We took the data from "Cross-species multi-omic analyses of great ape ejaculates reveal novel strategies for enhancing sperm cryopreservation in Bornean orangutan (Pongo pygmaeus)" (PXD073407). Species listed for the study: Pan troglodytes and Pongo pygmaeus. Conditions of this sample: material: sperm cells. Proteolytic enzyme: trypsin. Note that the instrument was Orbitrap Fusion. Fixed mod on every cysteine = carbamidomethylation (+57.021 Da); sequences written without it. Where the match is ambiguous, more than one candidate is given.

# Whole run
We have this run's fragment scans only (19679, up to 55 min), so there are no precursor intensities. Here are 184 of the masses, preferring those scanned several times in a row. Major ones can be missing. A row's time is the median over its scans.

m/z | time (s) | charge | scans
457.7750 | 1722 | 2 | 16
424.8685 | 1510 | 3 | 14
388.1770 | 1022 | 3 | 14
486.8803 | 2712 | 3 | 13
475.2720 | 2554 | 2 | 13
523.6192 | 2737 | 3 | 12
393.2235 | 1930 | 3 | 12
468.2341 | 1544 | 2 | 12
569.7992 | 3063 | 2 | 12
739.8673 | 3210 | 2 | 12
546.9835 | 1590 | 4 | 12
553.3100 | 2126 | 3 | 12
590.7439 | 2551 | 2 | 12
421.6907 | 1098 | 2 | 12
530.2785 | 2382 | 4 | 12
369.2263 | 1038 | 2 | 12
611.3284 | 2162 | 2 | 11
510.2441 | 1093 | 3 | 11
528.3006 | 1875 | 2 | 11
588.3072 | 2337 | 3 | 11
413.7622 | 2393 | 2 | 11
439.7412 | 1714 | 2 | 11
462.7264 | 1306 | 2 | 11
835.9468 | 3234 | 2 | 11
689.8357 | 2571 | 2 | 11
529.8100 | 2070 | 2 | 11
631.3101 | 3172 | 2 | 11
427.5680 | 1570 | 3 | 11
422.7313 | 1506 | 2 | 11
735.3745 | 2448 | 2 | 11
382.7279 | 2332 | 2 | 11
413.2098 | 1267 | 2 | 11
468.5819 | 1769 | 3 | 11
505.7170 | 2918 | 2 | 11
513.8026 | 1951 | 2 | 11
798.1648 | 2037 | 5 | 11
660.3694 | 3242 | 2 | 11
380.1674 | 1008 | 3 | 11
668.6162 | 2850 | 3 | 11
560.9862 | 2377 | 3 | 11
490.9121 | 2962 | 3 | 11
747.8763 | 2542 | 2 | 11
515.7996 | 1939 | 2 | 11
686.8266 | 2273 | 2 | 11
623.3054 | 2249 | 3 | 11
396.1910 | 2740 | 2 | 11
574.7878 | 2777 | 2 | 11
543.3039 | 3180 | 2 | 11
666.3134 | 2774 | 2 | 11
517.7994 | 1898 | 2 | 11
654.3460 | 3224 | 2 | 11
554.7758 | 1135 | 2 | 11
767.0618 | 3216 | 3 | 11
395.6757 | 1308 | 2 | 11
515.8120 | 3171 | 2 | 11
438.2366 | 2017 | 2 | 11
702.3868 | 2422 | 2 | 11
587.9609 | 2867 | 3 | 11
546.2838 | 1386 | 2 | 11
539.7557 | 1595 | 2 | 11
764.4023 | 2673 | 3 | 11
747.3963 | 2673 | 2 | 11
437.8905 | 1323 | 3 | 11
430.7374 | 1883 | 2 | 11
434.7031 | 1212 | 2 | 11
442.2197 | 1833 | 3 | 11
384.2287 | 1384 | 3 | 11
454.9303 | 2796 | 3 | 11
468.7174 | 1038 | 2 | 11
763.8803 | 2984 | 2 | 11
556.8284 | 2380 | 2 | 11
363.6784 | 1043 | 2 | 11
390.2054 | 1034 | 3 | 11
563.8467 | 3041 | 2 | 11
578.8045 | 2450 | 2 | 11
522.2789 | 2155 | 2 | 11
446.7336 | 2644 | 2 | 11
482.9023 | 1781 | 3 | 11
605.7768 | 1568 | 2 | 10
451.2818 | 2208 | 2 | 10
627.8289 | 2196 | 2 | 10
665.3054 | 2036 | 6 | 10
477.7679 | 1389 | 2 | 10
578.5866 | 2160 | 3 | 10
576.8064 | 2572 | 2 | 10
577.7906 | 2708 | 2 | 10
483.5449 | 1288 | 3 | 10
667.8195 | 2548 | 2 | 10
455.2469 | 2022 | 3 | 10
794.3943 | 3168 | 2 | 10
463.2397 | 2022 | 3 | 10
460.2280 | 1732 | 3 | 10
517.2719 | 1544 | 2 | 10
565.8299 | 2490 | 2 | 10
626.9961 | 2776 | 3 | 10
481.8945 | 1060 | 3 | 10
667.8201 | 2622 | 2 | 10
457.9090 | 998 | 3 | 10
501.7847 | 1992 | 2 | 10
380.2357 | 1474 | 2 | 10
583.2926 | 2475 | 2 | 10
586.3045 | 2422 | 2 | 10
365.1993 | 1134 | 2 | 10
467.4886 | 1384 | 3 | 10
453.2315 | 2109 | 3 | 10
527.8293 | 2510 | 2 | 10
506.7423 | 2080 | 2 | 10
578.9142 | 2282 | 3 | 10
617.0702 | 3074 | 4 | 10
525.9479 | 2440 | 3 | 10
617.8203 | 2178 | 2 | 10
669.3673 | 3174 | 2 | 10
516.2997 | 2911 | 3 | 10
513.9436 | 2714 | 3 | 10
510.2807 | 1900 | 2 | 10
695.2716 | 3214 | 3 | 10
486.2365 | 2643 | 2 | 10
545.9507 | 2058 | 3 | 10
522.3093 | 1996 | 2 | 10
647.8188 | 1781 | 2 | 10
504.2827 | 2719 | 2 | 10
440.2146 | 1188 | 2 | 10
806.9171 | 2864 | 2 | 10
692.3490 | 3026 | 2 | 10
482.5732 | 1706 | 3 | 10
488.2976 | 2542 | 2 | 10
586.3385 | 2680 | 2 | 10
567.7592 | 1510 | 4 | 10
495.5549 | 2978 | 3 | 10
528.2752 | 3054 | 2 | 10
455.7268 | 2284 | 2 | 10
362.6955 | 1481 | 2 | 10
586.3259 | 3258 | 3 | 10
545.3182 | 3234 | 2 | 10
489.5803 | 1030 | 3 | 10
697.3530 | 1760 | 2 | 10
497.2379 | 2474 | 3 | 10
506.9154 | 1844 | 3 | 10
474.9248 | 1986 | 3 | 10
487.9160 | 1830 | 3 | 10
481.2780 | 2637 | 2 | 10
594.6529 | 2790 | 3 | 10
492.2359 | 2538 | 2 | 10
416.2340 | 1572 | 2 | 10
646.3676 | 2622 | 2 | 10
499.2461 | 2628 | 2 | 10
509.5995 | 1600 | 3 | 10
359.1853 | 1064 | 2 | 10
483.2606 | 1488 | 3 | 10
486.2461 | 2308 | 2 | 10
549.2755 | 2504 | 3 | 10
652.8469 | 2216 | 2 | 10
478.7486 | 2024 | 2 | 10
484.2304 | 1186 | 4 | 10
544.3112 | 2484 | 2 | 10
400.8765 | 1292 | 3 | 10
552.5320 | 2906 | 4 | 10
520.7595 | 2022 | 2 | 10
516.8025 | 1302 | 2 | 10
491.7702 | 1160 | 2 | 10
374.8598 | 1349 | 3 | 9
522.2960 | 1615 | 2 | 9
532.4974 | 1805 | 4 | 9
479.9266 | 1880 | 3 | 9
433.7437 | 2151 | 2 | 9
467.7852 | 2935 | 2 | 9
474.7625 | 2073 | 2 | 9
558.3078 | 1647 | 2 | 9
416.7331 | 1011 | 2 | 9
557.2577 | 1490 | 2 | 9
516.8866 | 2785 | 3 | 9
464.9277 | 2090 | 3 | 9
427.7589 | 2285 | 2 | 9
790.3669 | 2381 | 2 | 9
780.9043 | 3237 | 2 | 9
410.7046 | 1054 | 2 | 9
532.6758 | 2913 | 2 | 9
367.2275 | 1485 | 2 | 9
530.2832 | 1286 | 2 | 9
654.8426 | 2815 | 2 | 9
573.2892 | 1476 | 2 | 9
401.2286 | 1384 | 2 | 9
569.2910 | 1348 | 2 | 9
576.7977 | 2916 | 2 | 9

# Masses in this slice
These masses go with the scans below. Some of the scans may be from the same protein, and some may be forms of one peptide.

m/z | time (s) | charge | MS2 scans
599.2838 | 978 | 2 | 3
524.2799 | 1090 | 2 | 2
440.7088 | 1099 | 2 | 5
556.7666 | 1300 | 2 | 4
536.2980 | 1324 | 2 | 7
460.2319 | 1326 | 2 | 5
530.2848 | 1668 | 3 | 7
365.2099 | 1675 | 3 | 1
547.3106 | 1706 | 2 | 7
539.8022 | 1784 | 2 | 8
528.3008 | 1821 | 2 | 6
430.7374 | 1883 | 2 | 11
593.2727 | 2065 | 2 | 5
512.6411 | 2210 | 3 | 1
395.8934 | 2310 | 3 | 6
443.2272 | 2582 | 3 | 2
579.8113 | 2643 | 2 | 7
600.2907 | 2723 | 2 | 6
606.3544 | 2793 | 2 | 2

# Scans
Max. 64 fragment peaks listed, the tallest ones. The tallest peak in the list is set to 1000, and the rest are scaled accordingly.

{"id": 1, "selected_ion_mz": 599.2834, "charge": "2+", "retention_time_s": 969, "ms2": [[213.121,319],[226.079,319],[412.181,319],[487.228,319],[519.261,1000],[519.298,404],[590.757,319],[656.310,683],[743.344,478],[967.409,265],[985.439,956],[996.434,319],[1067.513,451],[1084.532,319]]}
Possible sequences:
* [Acetyl]-AVNQSHTENR	very strong, 99%
Protein: WBP2NL isoform 1 (WBP2NL, A0A6D2W187, Pan troglodytes)
Peak annotations:
519.261 y4
656.310 y5
743.344 y6
985.439 y8
1084.532 y9
213.121 b2

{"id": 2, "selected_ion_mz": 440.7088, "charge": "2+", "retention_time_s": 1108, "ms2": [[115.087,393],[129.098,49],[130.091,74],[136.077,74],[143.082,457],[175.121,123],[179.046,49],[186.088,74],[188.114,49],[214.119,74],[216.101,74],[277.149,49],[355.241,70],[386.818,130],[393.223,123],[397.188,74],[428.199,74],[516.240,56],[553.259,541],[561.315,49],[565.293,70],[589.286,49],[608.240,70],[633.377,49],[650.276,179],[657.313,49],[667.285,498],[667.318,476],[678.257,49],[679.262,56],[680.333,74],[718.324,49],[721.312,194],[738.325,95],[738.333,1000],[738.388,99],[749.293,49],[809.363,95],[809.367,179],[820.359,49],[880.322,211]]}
Possible sequences:
* AAANCFAR	very strong, 99%
Protein: Phospholipase A2 (PLA2G2A, A0A6D2WHA9, Pan troglodytes)
Peak annotations:
175.121 y1
393.223 y3
553.259 y4
667.285 y5
738.333 y6
809.367 y7
143.082 b2
214.119 b3
650.276 y5-17
721.312 y6-17
115.087 a2
186.088 internal AN

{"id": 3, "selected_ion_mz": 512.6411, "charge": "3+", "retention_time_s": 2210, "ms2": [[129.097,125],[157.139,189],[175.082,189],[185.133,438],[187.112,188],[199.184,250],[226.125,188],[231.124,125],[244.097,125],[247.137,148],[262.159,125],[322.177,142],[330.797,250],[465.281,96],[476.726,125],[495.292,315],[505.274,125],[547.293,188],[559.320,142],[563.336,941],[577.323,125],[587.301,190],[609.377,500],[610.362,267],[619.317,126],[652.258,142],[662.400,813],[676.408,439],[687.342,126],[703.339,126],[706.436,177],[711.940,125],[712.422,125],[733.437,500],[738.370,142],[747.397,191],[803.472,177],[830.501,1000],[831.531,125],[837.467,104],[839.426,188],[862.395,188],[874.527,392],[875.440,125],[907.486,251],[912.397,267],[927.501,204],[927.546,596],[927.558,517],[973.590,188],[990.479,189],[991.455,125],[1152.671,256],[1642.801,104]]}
Possible sequences:
* LAAKPQPPAVFLQR	very strong, 99%
Protein: C3orf84 isoform 2 (CK820_G0005114, A0A2J8P9G1, Pan troglodytes)
Peak annotations:
563.336 y4
662.400 y5
733.437 y6
830.501 y7
927.546 y8
1152.671 y10
676.408 y12^2
185.133 b2
609.377 b6
706.436 b7
803.472 b8
874.527 b9
973.590 b10

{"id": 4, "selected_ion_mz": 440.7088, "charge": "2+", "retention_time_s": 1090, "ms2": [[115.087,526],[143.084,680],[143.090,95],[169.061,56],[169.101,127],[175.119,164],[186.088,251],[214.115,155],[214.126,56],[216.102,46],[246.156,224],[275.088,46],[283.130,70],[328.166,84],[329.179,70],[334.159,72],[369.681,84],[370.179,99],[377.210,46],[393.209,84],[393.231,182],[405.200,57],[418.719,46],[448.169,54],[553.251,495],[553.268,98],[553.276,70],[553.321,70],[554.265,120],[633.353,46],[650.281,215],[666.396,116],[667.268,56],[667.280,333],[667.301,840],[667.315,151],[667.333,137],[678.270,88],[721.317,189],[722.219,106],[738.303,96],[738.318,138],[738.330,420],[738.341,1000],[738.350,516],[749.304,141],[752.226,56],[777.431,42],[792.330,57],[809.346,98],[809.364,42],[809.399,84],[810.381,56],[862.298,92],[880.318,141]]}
The same precursor as scan 2 and at about the same time. Shared peaks include scan 2's b2, b3, y1, y3, y4, y5, y6 and y7.
Possible sequences:
* AAANCFAR	very strong, 99%
Protein: Phospholipase A2 (PLA2G2A, A0A6D2WHA9, Pan troglodytes)
Peak annotations:
175.119 y1
246.156 y2
393.231 y3
553.251 y4
667.301 y5
334.159 y5^2
738.341 y6
809.364 y7
143.084 b2
214.115 b3
328.166 b4
650.281 y5-17
721.317 y6-17
115.087 a2
186.088 internal AN

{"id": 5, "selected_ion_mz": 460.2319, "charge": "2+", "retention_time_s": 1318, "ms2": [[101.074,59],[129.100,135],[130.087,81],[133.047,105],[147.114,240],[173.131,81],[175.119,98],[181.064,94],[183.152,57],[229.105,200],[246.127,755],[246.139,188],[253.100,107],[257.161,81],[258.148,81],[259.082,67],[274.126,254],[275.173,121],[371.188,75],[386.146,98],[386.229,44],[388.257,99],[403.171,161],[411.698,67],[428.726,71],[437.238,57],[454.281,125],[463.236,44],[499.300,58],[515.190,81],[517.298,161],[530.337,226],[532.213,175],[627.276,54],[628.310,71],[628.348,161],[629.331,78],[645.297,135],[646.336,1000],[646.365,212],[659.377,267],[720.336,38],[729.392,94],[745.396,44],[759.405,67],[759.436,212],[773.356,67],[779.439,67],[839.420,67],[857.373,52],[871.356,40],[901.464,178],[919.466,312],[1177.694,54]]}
Possible sequences:
* CLEELQK	very strong, 99%
Protein: Proteasome subunit beta (PSMB2, G2HHM9, Pan troglodytes)
Peak annotations:
147.114 y1
275.173 y2
388.257 y3
517.298 y4
646.336 y5
759.436 y6
274.126 b2
403.171 b3
532.213 b4
645.297 b5
773.356 b6
130.087 y1-17
257.161 y2-18
258.148 y2-17
499.300 y4-18
628.348 y5-18
629.331 y5-17
627.276 b5-18
246.127 a2
919.466 parent

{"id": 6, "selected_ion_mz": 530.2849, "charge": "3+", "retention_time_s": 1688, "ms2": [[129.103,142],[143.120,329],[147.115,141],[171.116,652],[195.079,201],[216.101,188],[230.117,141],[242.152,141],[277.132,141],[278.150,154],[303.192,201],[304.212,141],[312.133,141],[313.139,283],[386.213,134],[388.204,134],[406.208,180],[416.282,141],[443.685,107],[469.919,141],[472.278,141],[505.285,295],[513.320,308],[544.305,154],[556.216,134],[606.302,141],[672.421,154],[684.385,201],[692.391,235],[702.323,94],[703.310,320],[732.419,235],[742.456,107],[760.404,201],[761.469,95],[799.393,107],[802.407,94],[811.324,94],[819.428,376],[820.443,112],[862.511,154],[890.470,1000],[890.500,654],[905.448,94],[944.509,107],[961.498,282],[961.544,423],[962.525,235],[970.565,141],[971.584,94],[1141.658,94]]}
Possible sequences:
* VASDRVAASNIVQMK	strong, 90%
Protein: Proteasome subunit beta (PSMB2, G2HHM9, Pan troglodytes)
Peak annotations:
147.115 y1
278.150 y2
406.208 y3
505.285 y4
732.419 y6
819.428 y7
890.470 y8
961.498 y9
171.116 b2
129.103 y1-18
802.407 y7-17
143.120 a2

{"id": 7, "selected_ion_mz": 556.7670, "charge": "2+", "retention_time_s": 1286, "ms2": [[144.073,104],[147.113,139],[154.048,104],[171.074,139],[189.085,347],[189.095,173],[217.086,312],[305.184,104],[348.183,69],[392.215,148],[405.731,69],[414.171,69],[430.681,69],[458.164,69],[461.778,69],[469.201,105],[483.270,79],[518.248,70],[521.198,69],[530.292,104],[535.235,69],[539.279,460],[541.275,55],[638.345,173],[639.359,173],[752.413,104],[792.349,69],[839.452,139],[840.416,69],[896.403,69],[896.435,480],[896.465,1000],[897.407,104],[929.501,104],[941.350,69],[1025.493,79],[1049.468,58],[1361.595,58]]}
Possible sequences:
* SEGSNVFSGTK	very strong, 99%
Protein: WBP2NL isoform 1 (WBP2NL, A0A6D2W187, Pan troglodytes)
Peak annotations:
147.113 y1
305.184 y3
392.215 y4
539.279 y5
638.345 y6
896.435 y9
1025.493 y10
217.086 b2
189.085 a2

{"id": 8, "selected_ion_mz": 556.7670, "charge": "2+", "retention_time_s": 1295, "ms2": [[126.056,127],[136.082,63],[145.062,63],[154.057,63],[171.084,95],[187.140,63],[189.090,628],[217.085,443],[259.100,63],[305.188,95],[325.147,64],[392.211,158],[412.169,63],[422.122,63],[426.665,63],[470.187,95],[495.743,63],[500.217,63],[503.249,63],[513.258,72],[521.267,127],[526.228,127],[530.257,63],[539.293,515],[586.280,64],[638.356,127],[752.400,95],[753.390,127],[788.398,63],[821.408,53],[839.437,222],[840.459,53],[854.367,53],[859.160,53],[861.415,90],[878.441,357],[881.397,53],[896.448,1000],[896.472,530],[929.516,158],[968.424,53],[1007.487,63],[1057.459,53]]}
Same precursor as scan 7 and at about the same time. Recurring here: that scan's b2, y3, y4, y6 and y9.
Possible sequences:
* SEGSNVFSGTK	very strong, 99%
Protein: WBP2NL isoform 1 (WBP2NL, A0A6D2W187, Pan troglodytes)
Peak annotations:
305.188 y3
392.211 y4
539.293 y5
638.356 y6
752.400 y7
839.437 y8
896.448 y9
513.258 y10^2
217.085 b2
521.267 y5-18
821.408 y8-18
878.441 y9-18
1007.487 y10-18
189.090 a2
145.062 internal GS

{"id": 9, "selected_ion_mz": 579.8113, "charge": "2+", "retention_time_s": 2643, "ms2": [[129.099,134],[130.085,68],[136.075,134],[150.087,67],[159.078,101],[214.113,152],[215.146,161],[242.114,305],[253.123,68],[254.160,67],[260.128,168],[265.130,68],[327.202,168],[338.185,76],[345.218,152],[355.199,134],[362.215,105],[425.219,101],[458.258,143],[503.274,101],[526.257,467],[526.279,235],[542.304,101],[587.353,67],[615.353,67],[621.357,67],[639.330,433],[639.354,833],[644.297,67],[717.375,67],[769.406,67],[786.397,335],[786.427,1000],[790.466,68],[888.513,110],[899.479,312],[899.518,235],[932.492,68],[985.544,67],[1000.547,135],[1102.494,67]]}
Possible sequences:
* TGTLFLTSYR	very strong, 99%
Protein: WBP2NL isoform 1 (WBP2NL, A0A6D2W187, Pan troglodytes)
Peak annotations:
338.185 y2
425.219 y3
526.257 y4
639.354 y5
786.427 y6
899.518 y7
1000.547 y8
159.078 b2
260.128 b3
769.406 y6-17
242.114 b3-18
355.199 b4-18
615.353 b6-18
136.075 immonium Y

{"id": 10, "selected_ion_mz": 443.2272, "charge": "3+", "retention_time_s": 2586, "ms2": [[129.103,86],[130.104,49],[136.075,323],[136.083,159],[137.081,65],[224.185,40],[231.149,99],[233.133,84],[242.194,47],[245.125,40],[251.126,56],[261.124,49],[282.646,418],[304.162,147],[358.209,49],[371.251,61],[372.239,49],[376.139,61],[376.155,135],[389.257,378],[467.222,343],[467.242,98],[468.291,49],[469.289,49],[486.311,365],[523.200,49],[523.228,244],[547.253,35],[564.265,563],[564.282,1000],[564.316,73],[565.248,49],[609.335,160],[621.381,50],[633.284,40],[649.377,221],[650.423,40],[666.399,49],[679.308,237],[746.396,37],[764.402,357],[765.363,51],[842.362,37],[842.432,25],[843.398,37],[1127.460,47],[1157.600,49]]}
Possible sequences:
* KLFPYDPYER	very strong, 99%
Protein: Glutathione S-transferase omega (GSTO2, A0A2I3TA14, Pan troglodytes)
Peak annotations:
304.162 y2
467.222 y3
564.282 y4
282.646 y4^2
679.308 y5
842.362 y6
389.257 b3
486.311 b4
649.377 b5
764.402 b6
547.253 y4-17
371.251 b3-18
469.289 b4-17
746.396 b6-18
621.381 a5
261.124 internal PY
376.155 internal PYD
136.075 immonium Y

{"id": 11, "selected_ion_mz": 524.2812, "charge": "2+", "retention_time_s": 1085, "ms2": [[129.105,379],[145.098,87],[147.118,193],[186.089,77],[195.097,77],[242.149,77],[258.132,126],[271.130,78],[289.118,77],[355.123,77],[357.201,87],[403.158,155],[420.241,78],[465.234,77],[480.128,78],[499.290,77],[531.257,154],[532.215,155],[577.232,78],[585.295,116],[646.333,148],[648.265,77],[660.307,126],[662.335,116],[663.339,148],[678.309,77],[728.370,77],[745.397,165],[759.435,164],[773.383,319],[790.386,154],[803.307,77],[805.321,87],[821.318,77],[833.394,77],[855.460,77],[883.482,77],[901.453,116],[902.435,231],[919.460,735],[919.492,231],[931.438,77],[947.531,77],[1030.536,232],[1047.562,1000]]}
Compared with scan 5, the neutral mass is about 128.10 Da heavier. Recurring here: scan 5's y5 and y6. Shifted by that mass: scan 5's b3 to 531.257 (b4 here), b4 to 660.307 (b5 here), b5 to 773.383 (b6 here), b6 to 901.453 (b7 here).
Possible sequences:
* KCLEELQK	very strong, 99%
Protein: Proteasome subunit beta (PSMB2, G2HHM9, Pan troglodytes)
Peak annotations:
646.333 y5
759.435 y6
919.460 y7
531.257 b4
660.307 b5
773.383 b6
901.453 b7
499.290 y4-18
902.435 y7-17
745.397 a6
1047.562 parent

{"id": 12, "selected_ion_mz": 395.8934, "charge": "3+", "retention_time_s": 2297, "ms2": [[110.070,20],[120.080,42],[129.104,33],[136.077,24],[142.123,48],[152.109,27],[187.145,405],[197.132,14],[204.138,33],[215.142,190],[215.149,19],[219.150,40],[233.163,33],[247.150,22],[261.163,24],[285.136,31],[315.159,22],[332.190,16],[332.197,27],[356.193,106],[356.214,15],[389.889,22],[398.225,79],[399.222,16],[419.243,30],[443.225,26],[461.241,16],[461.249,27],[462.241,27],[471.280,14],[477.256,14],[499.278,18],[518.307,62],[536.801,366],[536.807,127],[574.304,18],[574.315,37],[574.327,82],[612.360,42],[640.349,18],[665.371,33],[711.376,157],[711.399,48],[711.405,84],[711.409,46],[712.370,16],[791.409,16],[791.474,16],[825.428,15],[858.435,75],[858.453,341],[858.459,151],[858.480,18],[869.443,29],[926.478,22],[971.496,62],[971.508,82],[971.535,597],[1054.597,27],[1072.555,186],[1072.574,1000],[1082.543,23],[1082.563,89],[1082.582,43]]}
Possible sequences:
* LTLFHIEQGK	very strong, 99%
Protein: Isoaspartyl peptidase/L-asparaginase (ASRGL1, A0A6D2XC09, Pan troglodytes)
Peak annotations:
204.138 y2
332.190 y3
461.241 y4
574.315 y5
711.376 y6
356.193 y6^2
858.453 y7
971.535 y8
1072.574 y9
536.801 y9^2
215.142 b2
612.360 b5
129.104 y1-18
443.225 y4-18
477.256 y8-18^2
197.132 b2-18
187.145 a2
389.889 parent-18^3
261.163 internal LF
285.136 internal FH
110.070 immonium H
120.080 immonium F

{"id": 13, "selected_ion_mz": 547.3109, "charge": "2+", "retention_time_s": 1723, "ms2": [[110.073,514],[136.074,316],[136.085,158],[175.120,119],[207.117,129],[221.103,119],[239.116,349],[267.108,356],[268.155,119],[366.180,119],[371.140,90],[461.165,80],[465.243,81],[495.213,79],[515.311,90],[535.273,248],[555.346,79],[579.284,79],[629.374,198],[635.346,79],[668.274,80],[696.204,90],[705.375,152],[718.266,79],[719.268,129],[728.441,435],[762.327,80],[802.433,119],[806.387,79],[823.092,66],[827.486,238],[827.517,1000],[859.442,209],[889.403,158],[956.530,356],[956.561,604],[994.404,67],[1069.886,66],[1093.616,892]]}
Possible sequences:
* HEVVNINLR	very strong, 99%
Protein: Glutathione S-transferase omega (GSTO2, A0A2I3TA14, Pan troglodytes)
Peak annotations:
175.120 y1
629.374 y5
728.441 y6
827.517 y7
956.561 y8
267.108 b2
366.180 b3
465.243 b4
579.284 b5
239.116 a2
1093.616 parent
110.073 immonium H

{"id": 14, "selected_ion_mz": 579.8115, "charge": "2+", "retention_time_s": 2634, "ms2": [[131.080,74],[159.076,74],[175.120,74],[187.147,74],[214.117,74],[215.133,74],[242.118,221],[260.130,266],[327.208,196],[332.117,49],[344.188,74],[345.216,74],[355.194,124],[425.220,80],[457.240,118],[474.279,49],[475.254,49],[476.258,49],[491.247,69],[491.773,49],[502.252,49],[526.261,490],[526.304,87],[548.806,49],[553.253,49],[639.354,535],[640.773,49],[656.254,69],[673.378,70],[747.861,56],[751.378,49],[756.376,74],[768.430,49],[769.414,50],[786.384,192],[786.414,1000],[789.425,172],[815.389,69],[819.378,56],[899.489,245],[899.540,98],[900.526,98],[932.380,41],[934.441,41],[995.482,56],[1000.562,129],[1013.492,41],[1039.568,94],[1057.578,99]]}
Same precursor as scan 9 and at about the same time. The peaks in common include scan 9's b2, b3, y3, y4, y5, y6 and y8.
Possible sequences:
* TGTLFLTSYR	very strong, 99%
Protein: WBP2NL isoform 1 (WBP2NL, A0A6D2W187, Pan troglodytes)
Peak annotations:
175.120 y1
425.220 y3
526.261 y4
639.354 y5
786.414 y6
899.489 y7
1000.562 y8
1057.578 y9
159.076 b2
260.130 b3
491.773 y8-18^2
1039.568 y9-18
242.118 b3-18
355.194 b4-18
131.080 a2

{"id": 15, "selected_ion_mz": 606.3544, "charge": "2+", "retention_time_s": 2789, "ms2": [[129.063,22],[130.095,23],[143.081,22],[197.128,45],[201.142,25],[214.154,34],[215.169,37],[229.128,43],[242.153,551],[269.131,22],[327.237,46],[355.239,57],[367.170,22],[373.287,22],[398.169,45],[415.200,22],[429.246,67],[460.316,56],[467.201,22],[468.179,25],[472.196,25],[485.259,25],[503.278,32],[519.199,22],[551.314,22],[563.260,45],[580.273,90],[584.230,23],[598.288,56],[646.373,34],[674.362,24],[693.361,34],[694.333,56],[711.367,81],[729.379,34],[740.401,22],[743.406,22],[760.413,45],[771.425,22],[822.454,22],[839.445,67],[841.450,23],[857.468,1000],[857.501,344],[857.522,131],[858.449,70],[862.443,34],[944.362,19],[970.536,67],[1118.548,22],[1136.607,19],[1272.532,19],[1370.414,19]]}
Possible sequences:
* GALIPNGESLLK	very strong, 99%
Protein: WBP2NL isoform 1 (WBP2NL, A0A6D2W187, Pan troglodytes)
Peak annotations:
373.287 y3
460.316 y4
646.373 y6
760.413 y7
857.468 y8
429.246 y8^2
242.153 b3
355.239 b4
839.445 b9
743.406 y7-17
214.154 a3
398.169 internal PNGE
598.288 internal PNGESL

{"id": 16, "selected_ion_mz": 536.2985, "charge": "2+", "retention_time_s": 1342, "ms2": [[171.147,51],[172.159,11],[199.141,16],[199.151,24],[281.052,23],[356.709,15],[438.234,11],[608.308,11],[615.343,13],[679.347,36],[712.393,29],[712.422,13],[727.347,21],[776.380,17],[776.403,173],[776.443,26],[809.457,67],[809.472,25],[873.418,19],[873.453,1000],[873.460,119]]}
Possible sequences:
* VVPPASNM[Oxidation]LK	strong, 90%
Protein: Cysteine-rich secretory protein 1 (CRISP1, A0A075IM87, Pongo pygmaeus)
Peak annotations:
608.308 y5
679.347 y6
776.403 y7
873.453 y8
809.457 y8-64
171.147 a2

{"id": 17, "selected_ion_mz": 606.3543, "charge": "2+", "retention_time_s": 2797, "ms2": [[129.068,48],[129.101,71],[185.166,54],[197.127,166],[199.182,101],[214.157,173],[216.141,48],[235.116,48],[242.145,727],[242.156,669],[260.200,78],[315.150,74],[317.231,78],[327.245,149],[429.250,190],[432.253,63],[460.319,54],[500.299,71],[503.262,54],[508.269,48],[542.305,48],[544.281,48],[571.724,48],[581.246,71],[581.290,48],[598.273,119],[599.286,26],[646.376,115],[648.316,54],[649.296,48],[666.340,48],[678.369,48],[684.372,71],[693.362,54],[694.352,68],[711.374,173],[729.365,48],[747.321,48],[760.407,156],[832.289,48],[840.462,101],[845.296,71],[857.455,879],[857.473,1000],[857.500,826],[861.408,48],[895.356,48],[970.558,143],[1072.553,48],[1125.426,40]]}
Same precursor as scan 15 and at about the same time. Shared peaks include scan 15's b3, y4, y6, y7 and y8.
Possible sequences:
* GALIPNGESLLK	very strong, 99%
Protein: WBP2NL isoform 1 (WBP2NL, A0A6D2W187, Pan troglodytes)
Peak annotations:
260.200 y2
460.319 y4
646.376 y6
760.407 y7
857.473 y8
970.558 y9
129.068 b2
242.145 b3
129.101 y1-18
840.462 y8-17
214.157 a3

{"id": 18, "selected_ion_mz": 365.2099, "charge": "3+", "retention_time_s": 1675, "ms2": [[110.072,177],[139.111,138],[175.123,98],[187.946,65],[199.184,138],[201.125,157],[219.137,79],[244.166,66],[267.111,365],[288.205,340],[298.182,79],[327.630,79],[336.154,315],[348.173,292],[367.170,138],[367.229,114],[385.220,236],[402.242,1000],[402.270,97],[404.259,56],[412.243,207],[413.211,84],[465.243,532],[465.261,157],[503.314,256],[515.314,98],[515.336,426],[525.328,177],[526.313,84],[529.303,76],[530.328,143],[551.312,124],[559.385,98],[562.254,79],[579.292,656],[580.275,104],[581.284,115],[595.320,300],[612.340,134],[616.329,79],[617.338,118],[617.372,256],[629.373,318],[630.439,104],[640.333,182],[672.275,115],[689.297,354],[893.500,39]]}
The same neutral mass as scan 13, at another charge. The peaks in common include scan 13's b2, b4, b5, y1 and y5.
Possible sequences:
* HEVVNINLR	very strong, 99%
Protein: Glutathione S-transferase omega (GSTO2, A0A2I3TA14, Pan troglodytes)
Peak annotations:
175.123 y1
288.205 y2
402.242 y3
515.336 y4
629.373 y5
267.111 b2
465.243 b4
579.292 b5
385.220 y3-17
612.340 y5-17
348.173 b3-18
562.254 b5-17
110.072 immonium H

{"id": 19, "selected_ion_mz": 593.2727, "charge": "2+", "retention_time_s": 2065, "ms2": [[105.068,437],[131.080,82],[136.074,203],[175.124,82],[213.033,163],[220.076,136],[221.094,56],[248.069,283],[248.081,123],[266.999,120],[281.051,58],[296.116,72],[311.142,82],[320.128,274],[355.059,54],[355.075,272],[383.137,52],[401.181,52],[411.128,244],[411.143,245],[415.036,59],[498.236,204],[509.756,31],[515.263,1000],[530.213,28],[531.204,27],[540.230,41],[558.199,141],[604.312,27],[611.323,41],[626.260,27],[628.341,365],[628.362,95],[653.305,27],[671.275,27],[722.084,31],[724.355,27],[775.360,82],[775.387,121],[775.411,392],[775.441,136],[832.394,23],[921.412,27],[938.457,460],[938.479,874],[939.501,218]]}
Possible sequences:
* SCYFIPNER	very strong, 99%
Protein: Beta-microseminoprotein (MSMB, Q3I204, Pongo pygmaeus)
Peak annotations:
515.263 y4
628.341 y5
775.411 y6
938.479 y7
248.069 b2
411.128 b3
558.199 b4
671.275 b5
401.181 y3-17
498.236 y4-17
611.323 y5-17
220.076 a2
383.137 a3
136.074 immonium Y

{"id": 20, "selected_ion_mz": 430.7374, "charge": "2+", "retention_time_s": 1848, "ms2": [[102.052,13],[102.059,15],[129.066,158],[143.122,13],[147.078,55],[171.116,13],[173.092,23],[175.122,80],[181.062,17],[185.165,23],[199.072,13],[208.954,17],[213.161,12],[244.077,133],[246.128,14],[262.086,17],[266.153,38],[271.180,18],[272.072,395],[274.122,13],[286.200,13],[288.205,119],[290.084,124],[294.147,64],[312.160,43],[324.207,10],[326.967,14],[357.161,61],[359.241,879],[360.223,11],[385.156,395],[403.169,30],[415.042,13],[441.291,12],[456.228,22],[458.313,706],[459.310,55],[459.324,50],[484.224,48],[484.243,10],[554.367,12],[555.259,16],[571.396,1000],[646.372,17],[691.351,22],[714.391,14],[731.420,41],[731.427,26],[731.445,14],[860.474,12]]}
Possible sequences:
* ECLVALR	very strong, 99%
Protein: Glutathione S-transferase omega (GSTO2, A0A2I3TA14, Pan troglodytes)
Peak annotations:
175.122 y1
288.205 y2
359.241 y3
458.313 y4
571.396 y5
286.200 y5^2
731.420 y6
290.084 b2
403.169 b3
271.180 y2-17
441.291 y4-17
554.367 y5-17
714.391 y6-17
272.072 b2-18
385.156 b3-18
484.224 b4-18
555.259 b5-18
262.086 a2
860.474 parent
185.165 internal LV-28
213.161 internal LV
246.128 internal CL-28
274.122 internal CL

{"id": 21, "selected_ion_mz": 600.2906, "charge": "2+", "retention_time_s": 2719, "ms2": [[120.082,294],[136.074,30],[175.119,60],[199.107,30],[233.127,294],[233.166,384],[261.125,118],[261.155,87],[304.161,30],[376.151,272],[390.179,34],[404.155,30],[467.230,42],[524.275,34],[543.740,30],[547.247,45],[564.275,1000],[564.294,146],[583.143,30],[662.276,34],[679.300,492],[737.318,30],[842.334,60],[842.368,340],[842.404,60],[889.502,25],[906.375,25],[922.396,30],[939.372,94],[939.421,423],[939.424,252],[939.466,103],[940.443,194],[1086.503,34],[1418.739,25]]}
Relative to scan 10, the neutral mass is about 128.09 Da lighter. Recurring here: that scan's y2, y3, y4, y5 and y6.
Possible sequences:
* LFPYDPYER	very strong, 99%
Protein: Glutathione S-transferase omega (GSTO2, A0A2I3TA14, Pan troglodytes)
Peak annotations:
175.119 y1
304.161 y2
467.230 y3
564.275 y4
679.300 y5
842.368 y6
939.421 y7
1086.503 y8
543.740 y8^2
261.155 b2
547.247 y4-17
662.276 y5-17
922.396 y7-17
233.166 a2
233.127 internal PY-28
261.125 internal PY
376.151 internal PYD
120.082 immonium F
136.074 immonium Y

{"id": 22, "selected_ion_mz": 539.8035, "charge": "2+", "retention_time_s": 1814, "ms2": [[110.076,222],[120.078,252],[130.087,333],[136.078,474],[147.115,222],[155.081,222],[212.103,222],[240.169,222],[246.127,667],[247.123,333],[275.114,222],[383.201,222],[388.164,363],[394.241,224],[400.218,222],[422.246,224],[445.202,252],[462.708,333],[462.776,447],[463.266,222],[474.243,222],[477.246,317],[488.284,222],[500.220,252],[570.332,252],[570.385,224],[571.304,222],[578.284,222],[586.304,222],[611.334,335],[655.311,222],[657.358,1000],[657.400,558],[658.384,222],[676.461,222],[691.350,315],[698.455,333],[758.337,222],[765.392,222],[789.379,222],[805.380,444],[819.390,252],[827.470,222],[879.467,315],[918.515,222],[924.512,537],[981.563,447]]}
Possible sequences:
* PGPGLSGLPQR	very strong, 98%
Protein: C3orf84 isoform 2 (CK820_G0005114, A0A2J8P9G1, Pan troglodytes)
Peak annotations:
570.332 y5
657.358 y6
827.470 y8
924.512 y9
981.563 y10
155.081 b2
422.246 b5
383.201 y3-17
394.241 a5
212.103 internal GPG

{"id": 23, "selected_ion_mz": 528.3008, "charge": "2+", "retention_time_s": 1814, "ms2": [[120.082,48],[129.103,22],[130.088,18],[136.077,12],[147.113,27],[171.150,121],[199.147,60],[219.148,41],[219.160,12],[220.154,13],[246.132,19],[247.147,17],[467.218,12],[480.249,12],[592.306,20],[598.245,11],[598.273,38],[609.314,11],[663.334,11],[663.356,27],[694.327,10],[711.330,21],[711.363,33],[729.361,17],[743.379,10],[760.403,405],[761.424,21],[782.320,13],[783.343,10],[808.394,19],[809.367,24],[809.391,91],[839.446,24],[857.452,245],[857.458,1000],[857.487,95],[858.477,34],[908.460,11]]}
Relative to scan 16, this peptide measures about 16.00 Da lighter. Moved by the same mass: scan 16's y5 to 592.306, y6 to 663.356, y7 to 760.403, y8 to 857.452.
Possible sequences:
* VVPPASNMLK	very strong, 99%
Protein: Cysteine-rich secretory protein 1 (CRISP1, A0A075IM87, Pongo pygmaeus)
Peak annotations:
147.113 y1
592.306 y5
663.356 y6
760.403 y7
857.452 y8
199.147 b2
129.103 y1-18
130.088 y1-17
743.379 y7-17
839.446 y8-18
171.150 a2

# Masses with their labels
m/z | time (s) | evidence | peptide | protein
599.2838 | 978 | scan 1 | [Acetyl]-AVNQSHTENR | WBP2NL
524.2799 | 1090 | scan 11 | KCLEELQK | PSMB2
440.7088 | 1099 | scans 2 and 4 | AAANCFAR | PLA2G2A
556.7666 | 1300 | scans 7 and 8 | SEGSNVFSGTK | WBP2NL
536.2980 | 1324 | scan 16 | VVPPASNM[Oxidation]LK | CRISP1
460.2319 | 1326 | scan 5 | CLEELQK | PSMB2
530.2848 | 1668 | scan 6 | VASDRVAASNIVQMK | PSMB2
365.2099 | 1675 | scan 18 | HEVVNINLR | GSTO2
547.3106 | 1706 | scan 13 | HEVVNINLR | GSTO2
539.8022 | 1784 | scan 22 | PGPGLSGLPQR | C3orf84 isoform 2 (A0A2J8P9G1)
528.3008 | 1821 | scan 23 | VVPPASNMLK | CRISP1
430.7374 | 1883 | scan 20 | ECLVALR | GSTO2
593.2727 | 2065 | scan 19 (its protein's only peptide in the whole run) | SCYFIPNER | MSMB (rests on one peptide)
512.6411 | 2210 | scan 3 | LAAKPQPPAVFLQR | C3orf84 isoform 2 (A0A2J8P9G1)
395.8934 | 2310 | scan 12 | LTLFHIEQGK | ASRGL1
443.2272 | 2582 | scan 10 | KLFPYDPYER | GSTO2
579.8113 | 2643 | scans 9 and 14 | TGTLFLTSYR | WBP2NL
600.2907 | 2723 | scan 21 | LFPYDPYER | GSTO2
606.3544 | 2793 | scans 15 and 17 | GALIPNGESLLK | WBP2NL

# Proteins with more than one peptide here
- Scans 1, 7, 8, 9, 14, 15 and 17: 4 peptides of WBP2NL isoform 1 (WBP2NL, A0A6D2W187, Pan troglodytes). These scans cover residues 2-11, 13-24 and 37-57 of its 302 residues.
- Scans 3 and 22: 2 peptides of C3orf84 isoform 2 (CK820_G0005114, A0A2J8P9G1, Pan troglodytes). These scans cover residues 32-45 and 117-127 of its 205 residues.
- Scans 5, 6 and 11: 3 peptides of Proteasome subunit beta (PSMB2, G2HHM9, Pan troglodytes). These scans cover residues 15-29 and 162-169 of its 201 residues.
- Scans 10, 13, 18, 20 and 21: 4 peptides of Glutathione S-transferase omega (GSTO2, A0A2I3TA14, Pan troglodytes). These scans cover residues 49-57, 101-110 and 129-135 of its 243 residues.